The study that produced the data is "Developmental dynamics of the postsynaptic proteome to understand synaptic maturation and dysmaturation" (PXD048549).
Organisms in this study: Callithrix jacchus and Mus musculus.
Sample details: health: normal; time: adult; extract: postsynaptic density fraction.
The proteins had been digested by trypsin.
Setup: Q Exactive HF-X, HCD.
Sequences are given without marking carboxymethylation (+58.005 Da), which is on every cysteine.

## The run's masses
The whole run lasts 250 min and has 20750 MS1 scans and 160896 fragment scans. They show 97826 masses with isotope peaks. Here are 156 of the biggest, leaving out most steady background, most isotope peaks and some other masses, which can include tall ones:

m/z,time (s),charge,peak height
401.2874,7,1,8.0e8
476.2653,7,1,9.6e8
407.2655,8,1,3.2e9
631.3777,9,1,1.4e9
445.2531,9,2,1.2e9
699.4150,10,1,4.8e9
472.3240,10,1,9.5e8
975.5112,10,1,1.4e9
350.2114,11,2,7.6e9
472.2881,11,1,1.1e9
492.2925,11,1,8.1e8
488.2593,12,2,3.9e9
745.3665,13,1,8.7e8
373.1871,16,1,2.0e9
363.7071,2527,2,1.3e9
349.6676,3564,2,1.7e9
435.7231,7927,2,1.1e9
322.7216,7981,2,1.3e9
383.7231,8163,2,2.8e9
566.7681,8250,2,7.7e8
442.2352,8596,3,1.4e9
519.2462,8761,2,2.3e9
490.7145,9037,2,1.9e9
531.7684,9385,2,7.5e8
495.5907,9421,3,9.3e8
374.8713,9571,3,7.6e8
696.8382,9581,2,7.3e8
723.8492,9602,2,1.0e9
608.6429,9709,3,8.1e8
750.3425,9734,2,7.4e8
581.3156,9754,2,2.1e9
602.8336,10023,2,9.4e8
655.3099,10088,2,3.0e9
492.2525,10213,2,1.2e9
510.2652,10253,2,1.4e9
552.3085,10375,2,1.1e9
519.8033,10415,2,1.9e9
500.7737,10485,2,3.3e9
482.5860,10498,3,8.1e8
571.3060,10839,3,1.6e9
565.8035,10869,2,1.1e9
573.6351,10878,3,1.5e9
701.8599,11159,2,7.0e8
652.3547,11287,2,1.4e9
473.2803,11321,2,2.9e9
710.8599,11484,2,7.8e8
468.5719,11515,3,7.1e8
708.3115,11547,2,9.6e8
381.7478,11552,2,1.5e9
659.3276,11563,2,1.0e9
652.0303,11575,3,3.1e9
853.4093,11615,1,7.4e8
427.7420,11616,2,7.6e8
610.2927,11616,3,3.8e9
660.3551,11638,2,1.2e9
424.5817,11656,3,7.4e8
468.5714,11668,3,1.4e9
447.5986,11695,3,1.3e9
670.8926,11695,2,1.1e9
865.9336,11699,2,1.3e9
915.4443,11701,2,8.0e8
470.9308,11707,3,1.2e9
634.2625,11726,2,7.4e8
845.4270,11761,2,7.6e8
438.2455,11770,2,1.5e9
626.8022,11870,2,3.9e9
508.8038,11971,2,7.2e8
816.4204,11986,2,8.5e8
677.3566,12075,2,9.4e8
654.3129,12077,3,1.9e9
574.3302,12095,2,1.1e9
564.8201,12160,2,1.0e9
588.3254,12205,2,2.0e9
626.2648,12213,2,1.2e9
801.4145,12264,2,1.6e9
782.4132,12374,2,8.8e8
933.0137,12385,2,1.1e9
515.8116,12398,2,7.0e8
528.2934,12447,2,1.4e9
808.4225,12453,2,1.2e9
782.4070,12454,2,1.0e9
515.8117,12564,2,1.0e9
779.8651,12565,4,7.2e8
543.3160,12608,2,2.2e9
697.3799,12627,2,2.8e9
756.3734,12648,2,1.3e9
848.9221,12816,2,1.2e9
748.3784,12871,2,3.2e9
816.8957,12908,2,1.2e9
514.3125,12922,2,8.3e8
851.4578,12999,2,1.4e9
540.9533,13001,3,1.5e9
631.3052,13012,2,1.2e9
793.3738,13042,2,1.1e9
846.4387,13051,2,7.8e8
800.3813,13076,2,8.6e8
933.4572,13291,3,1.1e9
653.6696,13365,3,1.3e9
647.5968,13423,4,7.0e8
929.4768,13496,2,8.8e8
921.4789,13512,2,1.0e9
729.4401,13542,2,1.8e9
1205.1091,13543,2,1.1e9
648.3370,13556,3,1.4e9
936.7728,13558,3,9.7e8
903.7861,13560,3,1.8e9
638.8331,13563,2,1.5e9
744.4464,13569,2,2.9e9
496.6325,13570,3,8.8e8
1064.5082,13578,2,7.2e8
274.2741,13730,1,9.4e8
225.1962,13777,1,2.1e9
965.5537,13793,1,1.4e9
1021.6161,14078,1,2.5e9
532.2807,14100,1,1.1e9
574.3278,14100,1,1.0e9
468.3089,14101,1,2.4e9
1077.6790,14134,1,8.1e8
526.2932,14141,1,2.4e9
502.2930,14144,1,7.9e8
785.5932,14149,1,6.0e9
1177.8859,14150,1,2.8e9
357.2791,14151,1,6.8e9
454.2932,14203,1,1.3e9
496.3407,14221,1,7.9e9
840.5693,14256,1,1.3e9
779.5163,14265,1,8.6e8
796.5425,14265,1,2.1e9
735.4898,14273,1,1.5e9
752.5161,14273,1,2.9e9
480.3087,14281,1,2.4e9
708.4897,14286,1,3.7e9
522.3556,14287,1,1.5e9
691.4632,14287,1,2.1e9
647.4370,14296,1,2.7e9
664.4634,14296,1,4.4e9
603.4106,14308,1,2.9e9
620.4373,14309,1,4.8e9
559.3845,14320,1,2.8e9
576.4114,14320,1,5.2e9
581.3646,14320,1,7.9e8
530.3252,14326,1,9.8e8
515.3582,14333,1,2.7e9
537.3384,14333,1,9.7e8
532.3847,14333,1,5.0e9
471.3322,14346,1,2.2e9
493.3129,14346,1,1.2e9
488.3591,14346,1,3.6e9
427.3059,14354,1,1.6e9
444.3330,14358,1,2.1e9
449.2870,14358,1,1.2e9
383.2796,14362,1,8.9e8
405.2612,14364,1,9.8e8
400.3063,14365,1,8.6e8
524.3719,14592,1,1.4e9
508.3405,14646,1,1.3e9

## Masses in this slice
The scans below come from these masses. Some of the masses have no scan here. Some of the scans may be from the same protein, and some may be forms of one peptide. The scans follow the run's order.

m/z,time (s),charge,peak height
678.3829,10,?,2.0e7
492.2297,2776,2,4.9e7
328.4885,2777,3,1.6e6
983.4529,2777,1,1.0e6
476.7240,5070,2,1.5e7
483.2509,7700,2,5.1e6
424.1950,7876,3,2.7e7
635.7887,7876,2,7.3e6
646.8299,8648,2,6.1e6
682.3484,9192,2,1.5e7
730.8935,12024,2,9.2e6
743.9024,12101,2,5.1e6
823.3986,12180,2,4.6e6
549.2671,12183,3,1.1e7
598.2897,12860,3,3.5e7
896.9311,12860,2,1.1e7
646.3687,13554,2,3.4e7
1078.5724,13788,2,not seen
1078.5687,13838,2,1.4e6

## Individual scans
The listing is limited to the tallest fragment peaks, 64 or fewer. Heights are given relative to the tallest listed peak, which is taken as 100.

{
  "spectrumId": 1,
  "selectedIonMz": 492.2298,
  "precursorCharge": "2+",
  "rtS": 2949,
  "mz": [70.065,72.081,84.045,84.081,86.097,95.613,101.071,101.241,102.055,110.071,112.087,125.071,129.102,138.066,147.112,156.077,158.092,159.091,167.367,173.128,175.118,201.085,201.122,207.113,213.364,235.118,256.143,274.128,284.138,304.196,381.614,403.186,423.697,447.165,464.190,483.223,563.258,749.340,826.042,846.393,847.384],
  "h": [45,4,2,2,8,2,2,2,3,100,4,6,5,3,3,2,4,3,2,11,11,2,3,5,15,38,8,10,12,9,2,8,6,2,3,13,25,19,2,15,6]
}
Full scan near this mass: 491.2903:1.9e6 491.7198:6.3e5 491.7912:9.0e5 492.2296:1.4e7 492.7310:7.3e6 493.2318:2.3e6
What each peak is:
175.118: y1
464.190: y3
563.258: y4
749.340: y5
846.393: y6
423.697: y6++
235.118: b2
158.092: y1-NH3
447.165: y3-NH3
403.186: b3-H2O
483.223: prec-H2O++
256.143: int PW-CO
284.138: int PW
70.065: Imm-P
72.081: Imm-V
84.045: Imm-Q-NH3
101.071: Imm-Q
110.071: Imm-H
112.087: Imm-R-NH3
159.091: Imm-W
Match: HPWVCQR - 0.99
Source protein: calcium/calmodulin-dependent protein kinase (CAMK2B, F7CW72) (or a close relative)

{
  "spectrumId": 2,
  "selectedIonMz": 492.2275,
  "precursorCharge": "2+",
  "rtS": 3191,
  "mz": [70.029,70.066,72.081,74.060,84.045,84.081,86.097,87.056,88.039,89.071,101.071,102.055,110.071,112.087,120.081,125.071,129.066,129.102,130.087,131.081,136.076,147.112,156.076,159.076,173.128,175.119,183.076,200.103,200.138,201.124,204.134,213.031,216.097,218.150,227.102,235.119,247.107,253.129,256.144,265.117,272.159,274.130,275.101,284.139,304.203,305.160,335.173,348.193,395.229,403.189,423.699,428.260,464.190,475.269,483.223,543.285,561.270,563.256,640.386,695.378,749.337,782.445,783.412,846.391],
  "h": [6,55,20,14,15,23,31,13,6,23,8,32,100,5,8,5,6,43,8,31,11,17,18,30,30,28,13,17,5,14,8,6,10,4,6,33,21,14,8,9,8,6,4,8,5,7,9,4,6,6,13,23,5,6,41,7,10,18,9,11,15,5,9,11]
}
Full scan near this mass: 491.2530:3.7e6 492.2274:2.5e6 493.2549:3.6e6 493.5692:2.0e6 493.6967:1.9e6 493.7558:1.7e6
Same precursor as scan 1, but 4 min later. Recurring here: that scan's b2, y1, y3, y4, y5, y6 and y6++.
What each peak is:
175.119: y1
464.190: y3
563.256: y4
749.337: y5
846.391: y6
423.699: y6++
235.119: b2
403.189: b3-H2O
483.223: prec-H2O++
70.066: Imm-P
72.081: Imm-V
84.045: Imm-Q-NH3
101.071: Imm-Q
110.071: Imm-H
112.087: Imm-R-NH3
Match: HPWVCQR - 0.99
Source protein: calcium/calmodulin-dependent protein kinase (CAMK2B, F7CW72) (or a close relative)

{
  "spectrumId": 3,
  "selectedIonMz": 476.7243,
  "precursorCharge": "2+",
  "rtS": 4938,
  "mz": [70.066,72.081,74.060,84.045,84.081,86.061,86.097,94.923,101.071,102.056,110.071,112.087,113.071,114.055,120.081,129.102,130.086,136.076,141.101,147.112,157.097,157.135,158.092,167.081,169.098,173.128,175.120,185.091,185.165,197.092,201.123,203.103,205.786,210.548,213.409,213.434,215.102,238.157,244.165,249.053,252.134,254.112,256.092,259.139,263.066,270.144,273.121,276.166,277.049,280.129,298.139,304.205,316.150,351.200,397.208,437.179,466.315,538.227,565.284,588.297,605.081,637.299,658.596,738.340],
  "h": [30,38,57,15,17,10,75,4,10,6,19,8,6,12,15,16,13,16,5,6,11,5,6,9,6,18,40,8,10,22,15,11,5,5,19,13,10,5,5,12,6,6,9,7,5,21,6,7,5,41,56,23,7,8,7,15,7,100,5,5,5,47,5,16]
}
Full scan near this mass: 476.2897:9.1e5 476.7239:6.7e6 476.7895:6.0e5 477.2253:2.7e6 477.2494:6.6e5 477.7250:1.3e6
What each peak is:
175.120: y1
276.166: y2
437.179: y3
538.227: y4
637.299: y5
738.340: y6
114.055: b1
215.102: b2
316.150: b3
158.092: y1-NH3
259.139: y2-NH3
197.092: b2-H2O
298.139: b3-H2O
397.208: b4-H2O
86.061: a1
72.081: Imm-V
74.060: Imm-T
112.087: Imm-R-NH3
Match: (ac)-ATTVTCTR - 0.99
Source protein: calcium/calmodulin-dependent protein kinase (CAMK2B, F7CW72)

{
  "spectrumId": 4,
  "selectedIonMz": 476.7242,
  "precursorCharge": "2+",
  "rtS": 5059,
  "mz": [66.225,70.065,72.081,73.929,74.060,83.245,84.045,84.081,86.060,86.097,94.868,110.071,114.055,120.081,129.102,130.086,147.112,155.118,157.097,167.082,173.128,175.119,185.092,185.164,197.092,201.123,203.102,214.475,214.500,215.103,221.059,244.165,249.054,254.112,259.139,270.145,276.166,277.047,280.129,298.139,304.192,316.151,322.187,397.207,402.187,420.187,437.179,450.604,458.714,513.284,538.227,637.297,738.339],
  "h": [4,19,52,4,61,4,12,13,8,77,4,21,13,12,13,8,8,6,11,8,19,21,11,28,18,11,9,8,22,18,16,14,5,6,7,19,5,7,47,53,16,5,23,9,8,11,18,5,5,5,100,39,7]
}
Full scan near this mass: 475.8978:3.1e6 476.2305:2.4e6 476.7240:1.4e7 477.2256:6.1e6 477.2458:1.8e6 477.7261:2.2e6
Same precursor as scan 3, but 2 min later. The peaks in common include scan 3's b2, b3, y1, y2, y3, y4, y5 and y6.
What each peak is:
175.119: y1
276.166: y2
437.179: y3
538.227: y4
637.297: y5
738.339: y6
114.055: b1
215.103: b2
316.151: b3
259.139: y2-NH3
197.092: b2-H2O
298.139: b3-H2O
397.207: b4-H2O
86.060: a1
72.081: Imm-V
74.060: Imm-T
Match: (ac)-ATTVTCTR - 0.99
Source protein: calcium/calmodulin-dependent protein kinase (CAMK2B, F7CW72)

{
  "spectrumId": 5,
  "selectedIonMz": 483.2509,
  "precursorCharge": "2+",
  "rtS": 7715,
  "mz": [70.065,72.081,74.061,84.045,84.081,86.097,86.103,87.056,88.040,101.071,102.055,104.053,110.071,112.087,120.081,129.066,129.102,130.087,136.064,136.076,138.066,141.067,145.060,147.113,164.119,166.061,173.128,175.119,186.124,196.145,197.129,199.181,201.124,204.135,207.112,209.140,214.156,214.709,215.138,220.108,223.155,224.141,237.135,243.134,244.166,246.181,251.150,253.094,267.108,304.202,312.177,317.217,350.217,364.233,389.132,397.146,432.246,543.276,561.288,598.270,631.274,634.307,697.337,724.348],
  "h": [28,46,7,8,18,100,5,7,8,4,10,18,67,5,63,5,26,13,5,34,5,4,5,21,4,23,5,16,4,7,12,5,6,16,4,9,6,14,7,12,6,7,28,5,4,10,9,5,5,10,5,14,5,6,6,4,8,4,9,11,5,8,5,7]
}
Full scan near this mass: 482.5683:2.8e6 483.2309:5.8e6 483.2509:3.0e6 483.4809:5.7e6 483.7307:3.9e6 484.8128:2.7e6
What each peak is:
147.113: y1
204.135: y2
317.217: y3
432.246: y4
561.288: y5
724.348: y6
129.102: y1-H2O
130.087: y1-NH3
186.124: y2-H2O
543.276: y5-H2O
224.141: b2-H2O
631.274: b5-H2O
101.071: a1
214.156: a2
84.045: Imm-E-H2O
84.081: Imm-K-NH3
86.097: Imm-L/I
88.040: Imm-D
102.055: Imm-E
136.076: Imm-Y
Match: QLYEDIGK - 0.98
Source protein: calcium/calmodulin-dependent protein kinase (CAMK2B, F7CW72)

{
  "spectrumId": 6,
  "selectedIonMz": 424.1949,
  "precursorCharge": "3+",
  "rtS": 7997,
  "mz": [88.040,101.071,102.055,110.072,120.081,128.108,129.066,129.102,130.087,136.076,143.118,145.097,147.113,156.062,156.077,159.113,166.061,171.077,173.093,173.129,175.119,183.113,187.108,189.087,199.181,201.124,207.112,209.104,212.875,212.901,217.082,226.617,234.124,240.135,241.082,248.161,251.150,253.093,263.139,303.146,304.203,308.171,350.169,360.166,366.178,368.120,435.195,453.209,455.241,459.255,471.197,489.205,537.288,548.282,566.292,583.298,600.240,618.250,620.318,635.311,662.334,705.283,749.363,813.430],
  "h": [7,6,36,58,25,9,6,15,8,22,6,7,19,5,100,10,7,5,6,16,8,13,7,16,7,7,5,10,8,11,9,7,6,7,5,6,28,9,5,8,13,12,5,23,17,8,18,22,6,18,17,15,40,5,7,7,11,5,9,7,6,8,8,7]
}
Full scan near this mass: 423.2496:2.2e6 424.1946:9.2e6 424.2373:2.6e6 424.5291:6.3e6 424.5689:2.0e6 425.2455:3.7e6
What each peak is:
156.077: y1
303.146: y2
360.166: y3
489.205: y4
618.250: y5
705.283: y6
251.150: b2
366.178: b3
453.209: b4
566.292: b5
471.197: y4-H2O
600.240: y5-H2O
435.195: b4-H2O
548.282: b5-H2O
635.311: b6-H2O
173.129: int SI-CO
183.113: int SI-H2O
189.087: int SE-CO
201.124: int SI
217.082: int SE
253.093: int HD
88.040: Imm-D
102.055: Imm-E
110.072: Imm-H
120.081: Imm-F
Match: LHDSISEEGFH - 0.99
Source protein: calcium/calmodulin-dependent protein kinase (CAMK2B, F7CW72) (or a close relative)

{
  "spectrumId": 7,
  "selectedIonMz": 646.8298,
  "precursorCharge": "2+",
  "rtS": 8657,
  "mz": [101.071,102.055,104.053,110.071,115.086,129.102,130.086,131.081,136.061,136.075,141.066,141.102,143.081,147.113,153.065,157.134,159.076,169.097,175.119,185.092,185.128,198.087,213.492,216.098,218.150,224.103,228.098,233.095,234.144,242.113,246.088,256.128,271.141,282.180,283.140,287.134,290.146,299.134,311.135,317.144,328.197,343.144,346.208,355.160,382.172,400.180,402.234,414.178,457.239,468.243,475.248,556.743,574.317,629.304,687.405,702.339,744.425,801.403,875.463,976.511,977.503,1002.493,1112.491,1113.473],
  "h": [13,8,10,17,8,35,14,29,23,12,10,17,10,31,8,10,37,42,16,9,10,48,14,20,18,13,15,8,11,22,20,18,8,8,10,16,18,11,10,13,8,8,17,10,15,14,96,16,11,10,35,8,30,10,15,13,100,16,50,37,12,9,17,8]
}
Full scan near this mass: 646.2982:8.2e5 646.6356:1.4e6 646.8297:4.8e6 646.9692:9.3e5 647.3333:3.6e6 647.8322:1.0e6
What each peak is:
147.113: y1
218.150: y2
346.208: y3
475.248: y4
574.317: y5
687.405: y6
744.425: y7
875.463: y8
976.511: y9
159.076: b2
216.098: b3
317.144: b4
129.102: y1-H2O
130.086: y1-NH3
328.197: y3-H2O
457.239: y4-H2O
141.066: b2-H2O
198.087: b3-H2O
299.134: b4-H2O
400.180: b5-H2O
131.081: a2
233.095: int TM
101.071: Imm-Q
102.055: Imm-E
104.053: Imm-M
Match: ASGTTMGLVEQAK - 0.99
Source protein: calcium/calmodulin-dependent protein kinase (CAMK2B, F7CW72)

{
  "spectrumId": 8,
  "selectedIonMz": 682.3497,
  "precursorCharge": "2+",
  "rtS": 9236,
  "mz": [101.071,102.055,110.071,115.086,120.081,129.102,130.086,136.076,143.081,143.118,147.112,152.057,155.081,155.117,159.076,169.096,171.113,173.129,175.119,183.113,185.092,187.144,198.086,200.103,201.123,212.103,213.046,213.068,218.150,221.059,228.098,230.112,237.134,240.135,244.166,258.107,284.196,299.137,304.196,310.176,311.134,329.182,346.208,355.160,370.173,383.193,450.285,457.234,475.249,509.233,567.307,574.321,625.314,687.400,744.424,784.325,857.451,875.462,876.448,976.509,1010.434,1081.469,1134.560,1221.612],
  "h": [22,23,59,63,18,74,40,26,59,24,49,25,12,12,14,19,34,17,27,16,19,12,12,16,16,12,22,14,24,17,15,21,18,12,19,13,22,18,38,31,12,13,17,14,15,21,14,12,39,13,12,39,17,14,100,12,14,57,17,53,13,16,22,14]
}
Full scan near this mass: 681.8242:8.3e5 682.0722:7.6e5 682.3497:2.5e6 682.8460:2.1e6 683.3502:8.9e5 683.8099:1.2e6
Relative to scan 7, this peptide measures about 71.04 Da heavier. The peaks in common include scan 7's y2, y3, y4, y5, y6, y7, y8 and y9. Shifted by that mass: that scan's b2 to 230.112 (b3 here).
What each peak is:
147.112: y1
218.150: y2
346.208: y3
475.249: y4
574.321: y5
687.400: y6
744.424: y7
875.462: y8
976.509: y9
1221.612: y12
143.081: b2
230.112: b3
129.102: y1-H2O
130.086: y1-NH3
201.123: y2-NH3
329.182: y3-NH3
457.234: y4-H2O
857.451: y8-H2O
212.103: b3-H2O
370.173: b5-H2O
115.086: a2
143.118: int GL-CO
159.076: int AS
171.113: int GL
200.103: int QA
258.107: int EQ
101.071: Imm-Q
102.055: Imm-E
Match: AASGTTMGLVEQAK - 0.99
Source protein: calcium/calmodulin-dependent protein kinase (CAMK2B, F7CW72)

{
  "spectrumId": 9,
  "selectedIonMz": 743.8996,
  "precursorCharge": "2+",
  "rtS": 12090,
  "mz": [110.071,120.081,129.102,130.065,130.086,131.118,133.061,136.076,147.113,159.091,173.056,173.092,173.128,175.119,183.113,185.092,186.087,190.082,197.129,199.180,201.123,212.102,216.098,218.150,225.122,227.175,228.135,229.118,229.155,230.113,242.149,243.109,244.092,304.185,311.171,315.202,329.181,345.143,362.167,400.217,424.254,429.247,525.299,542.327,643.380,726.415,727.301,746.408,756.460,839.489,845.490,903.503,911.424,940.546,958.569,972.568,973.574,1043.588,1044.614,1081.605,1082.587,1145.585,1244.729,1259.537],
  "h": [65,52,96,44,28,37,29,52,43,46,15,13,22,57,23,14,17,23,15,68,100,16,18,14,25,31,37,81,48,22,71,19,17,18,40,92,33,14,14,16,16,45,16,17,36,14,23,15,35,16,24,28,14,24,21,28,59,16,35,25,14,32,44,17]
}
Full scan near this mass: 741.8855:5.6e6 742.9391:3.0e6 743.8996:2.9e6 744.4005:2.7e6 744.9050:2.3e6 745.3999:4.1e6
What each peak is:
147.113: y1
218.150: y2
315.202: y3
429.247: y4
542.327: y5
643.380: y6
756.460: y7
903.503: y8
1145.585: y10
229.118: b2
129.102: y1-H2O
130.086: y1-NH3
525.299: y5-NH3
1081.605: y10-CH4SO
201.123: a2
311.171: int TIN-H2O
329.181: int TIN
Match: N(deam)LINQM(ox)LTINPAK - 0.90
Source protein: calcium/calmodulin-dependent protein kinase (CAMK2B, F7CW72) (or a close relative)

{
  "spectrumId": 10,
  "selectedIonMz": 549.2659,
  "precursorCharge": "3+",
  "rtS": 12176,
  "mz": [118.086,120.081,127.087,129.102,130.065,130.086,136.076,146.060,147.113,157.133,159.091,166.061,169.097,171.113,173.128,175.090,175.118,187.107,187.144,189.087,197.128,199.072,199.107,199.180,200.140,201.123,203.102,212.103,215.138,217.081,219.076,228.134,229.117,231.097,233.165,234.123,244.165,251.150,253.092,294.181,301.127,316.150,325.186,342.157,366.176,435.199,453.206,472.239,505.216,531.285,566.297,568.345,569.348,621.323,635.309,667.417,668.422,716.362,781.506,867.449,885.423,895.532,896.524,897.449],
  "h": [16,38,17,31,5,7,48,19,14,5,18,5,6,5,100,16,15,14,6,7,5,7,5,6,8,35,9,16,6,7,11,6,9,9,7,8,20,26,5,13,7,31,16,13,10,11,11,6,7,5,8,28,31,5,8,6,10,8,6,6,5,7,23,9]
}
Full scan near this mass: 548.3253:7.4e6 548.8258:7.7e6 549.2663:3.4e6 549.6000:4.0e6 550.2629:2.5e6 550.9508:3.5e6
Compared with scan 6, this peptide measures about 375.21 Da heavier. The peaks in common include scan 6's b2, b3, b4 and b5. Shifted by that mass: that scan's y1 to 531.285 (y4 here).
What each peak is:
118.086: y1
531.285: y4
251.150: b2
366.176: b3
453.206: b4
566.297: b5
435.199: b4-H2O
635.309: b6-H2O
316.150: int DSI
342.157: int GFH
505.216: int GFHY
120.081: Imm-F
136.076: Imm-Y
Match: LHDSISEEGFHYLV - 0.85
Source protein: calcium/calmodulin-dependent protein kinase (CAMK2B, F7CW72) (or a close relative)

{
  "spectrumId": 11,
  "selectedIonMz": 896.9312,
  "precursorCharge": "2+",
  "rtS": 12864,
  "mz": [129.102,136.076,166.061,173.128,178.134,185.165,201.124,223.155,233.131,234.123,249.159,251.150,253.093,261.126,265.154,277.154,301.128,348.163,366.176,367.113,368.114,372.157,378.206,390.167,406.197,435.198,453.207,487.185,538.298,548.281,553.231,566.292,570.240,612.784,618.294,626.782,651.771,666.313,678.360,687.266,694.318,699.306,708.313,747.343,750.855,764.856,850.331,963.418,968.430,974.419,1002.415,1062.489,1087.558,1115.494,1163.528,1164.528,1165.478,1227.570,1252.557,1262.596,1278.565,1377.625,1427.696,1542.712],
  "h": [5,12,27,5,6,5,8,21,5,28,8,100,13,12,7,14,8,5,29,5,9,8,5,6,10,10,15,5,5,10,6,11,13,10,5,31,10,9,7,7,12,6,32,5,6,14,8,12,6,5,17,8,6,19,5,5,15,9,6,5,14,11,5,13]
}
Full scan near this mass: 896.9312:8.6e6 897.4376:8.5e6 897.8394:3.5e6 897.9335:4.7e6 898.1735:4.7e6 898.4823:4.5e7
Relative to scan 10, the neutral mass is about 147.07 Da heavier. Shared peaks include scan 10's b2, b3, b4 and b5. Shifted by that mass: that scan's y1 to 265.154 (y2 here), y4 to 678.360 (y5 here).
What each peak is:
265.154: y2
678.360: y5
1227.570: y10
1542.712: y13
251.150: b2
366.176: b3
453.207: b4
566.292: b5
968.430: b9
1115.494: b10
1252.557: b11
626.782: b11++
708.313: b12++
764.856: b13++
348.163: b3-H2O
435.198: b4-H2O
548.281: b5-H2O
699.306: b12-H2O++
223.155: a2
538.298: a5
173.128: int SI-CO
201.124: int SI
249.159: int YL-CO
253.093: int HD
277.154: int YL
301.128: int HY
136.076: Imm-Y
Match: LHDSISEEGFHYLVF - 0.99
Source protein: calcium/calmodulin-dependent protein kinase (CAMK2B, F7CW72) (or a close relative)

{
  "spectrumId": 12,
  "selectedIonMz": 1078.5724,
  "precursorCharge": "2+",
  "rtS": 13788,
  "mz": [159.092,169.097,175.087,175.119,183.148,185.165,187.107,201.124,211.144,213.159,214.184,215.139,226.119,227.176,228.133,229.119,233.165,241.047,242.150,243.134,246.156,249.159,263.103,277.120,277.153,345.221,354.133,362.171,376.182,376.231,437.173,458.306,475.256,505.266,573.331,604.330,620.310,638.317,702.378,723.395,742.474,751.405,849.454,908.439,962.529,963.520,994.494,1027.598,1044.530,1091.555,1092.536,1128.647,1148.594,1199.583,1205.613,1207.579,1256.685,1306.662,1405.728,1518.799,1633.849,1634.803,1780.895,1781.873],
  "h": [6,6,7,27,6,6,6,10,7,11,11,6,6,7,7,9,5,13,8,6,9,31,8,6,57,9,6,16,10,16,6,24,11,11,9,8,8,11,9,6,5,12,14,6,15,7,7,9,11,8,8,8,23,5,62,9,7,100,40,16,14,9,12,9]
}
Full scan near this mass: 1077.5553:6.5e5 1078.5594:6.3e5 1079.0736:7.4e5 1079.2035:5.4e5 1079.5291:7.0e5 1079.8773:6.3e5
What each peak is:
175.119: y1
246.156: y2
345.221: y3
458.306: y4
573.331: y5
702.378: y6
849.454: y7
962.529: y8
1091.555: y9
1148.594: y10
1205.613: y11
1306.662: y12
1405.728: y13
1518.799: y14
1633.849: y15
1780.895: y16
277.153: b2
638.317: b5
751.405: b6
620.310: b5-H2O
249.159: a2
185.165: int LV-CO
201.124: int VT
213.159: int LV
215.139: int EL-CO
229.119: int DL
243.134: int EL
263.103: int FD
277.120: int FE
362.171: int VFD
475.256: int LVFD
Match: YLVFDLVTGGELFEDIVAR - 0.99
Source protein: calcium/calmodulin-dependent protein kinase (CAMK2B, F7CW72) (or a close relative)

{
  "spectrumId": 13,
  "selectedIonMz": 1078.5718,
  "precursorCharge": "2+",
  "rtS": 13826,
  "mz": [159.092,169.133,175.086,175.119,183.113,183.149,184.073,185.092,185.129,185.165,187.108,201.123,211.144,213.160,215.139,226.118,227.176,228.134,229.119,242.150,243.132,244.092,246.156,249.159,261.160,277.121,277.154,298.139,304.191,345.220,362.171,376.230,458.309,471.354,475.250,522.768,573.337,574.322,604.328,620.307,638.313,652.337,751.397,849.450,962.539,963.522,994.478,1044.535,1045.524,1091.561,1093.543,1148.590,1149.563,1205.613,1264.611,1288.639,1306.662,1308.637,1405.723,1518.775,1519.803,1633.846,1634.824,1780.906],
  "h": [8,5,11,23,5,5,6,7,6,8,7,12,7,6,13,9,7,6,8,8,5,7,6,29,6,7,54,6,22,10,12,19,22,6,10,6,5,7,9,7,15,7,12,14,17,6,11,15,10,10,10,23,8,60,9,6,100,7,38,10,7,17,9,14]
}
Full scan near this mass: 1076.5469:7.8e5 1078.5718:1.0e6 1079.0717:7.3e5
Same precursor as scan 12. Shared peaks include that scan's y8, y9, y10, y11, y12, y13, y15 and y16.
What each peak is:
175.119: y1
246.156: y2
345.220: y3
458.309: y4
573.337: y5
849.450: y7
962.539: y8
1091.561: y9
1148.590: y10
1205.613: y11
1306.662: y12
1405.723: y13
1633.846: y15
1780.906: y16
277.154: b2
376.230: b3
638.313: b5
751.397: b6
1288.639: y12-H2O
620.307: b5-H2O
249.159: a2
183.113: int VT-H2O
185.165: int LV-CO
201.123: int VT
213.160: int LV
215.139: int EL-CO
229.119: int DL
243.132: int EL
244.092: int GGE
261.160: int LF
362.171: int VFD
Match: YLVFDLVTGGELFEDIVAR - 0.99
Source protein: calcium/calmodulin-dependent protein kinase (CAMK2B, F7CW72) (or a close relative)

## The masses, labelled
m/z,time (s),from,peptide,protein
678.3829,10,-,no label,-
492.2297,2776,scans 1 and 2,HPWVCQR,CAMK2B (or a close relative)
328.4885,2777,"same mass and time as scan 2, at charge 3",HPWVCQR,CAMK2B (or a close relative)
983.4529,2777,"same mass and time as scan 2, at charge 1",HPWVCQR,CAMK2B (or a close relative)
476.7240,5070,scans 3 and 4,(ac)-ATTVTCTR,CAMK2B
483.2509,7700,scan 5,QLYEDIGK,CAMK2B
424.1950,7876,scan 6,LHDSISEEGFH,CAMK2B (or a close relative)
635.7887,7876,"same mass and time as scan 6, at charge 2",LHDSISEEGFH,CAMK2B (or a close relative)
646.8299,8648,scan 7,ASGTTMGLVEQAK,CAMK2B
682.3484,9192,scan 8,AASGTTMGLVEQAK,CAMK2B
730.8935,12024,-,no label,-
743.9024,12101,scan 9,N(deam)LINQM(ox)LTINPAK,CAMK2B (or a close relative)
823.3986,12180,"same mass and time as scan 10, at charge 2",LHDSISEEGFHYLV,CAMK2B (or a close relative)
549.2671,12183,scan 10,LHDSISEEGFHYLV,CAMK2B (or a close relative)
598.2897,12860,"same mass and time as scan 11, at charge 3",LHDSISEEGFHYLVF,CAMK2B (or a close relative)
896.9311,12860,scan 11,LHDSISEEGFHYLVF,CAMK2B (or a close relative)
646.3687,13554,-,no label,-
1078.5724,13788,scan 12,YLVFDLVTGGELFEDIVAR,CAMK2B (or a close relative)
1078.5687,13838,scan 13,YLVFDLVTGGELFEDIVAR,CAMK2B (or a close relative)

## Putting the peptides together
- Scans 1, 2, 3, 4, 5, 6, 7, 8, 9, 10, 11, 12 and 13: 10 peptides of calcium/calmodulin-dependent protein kinase (CAMK2B, F7CW72). These scans cover residues 2-9, 15-22, 76-105, 247-259, 269-275 and 329-342 of its 666 residues. 6 of the peptides could also come from a close relative.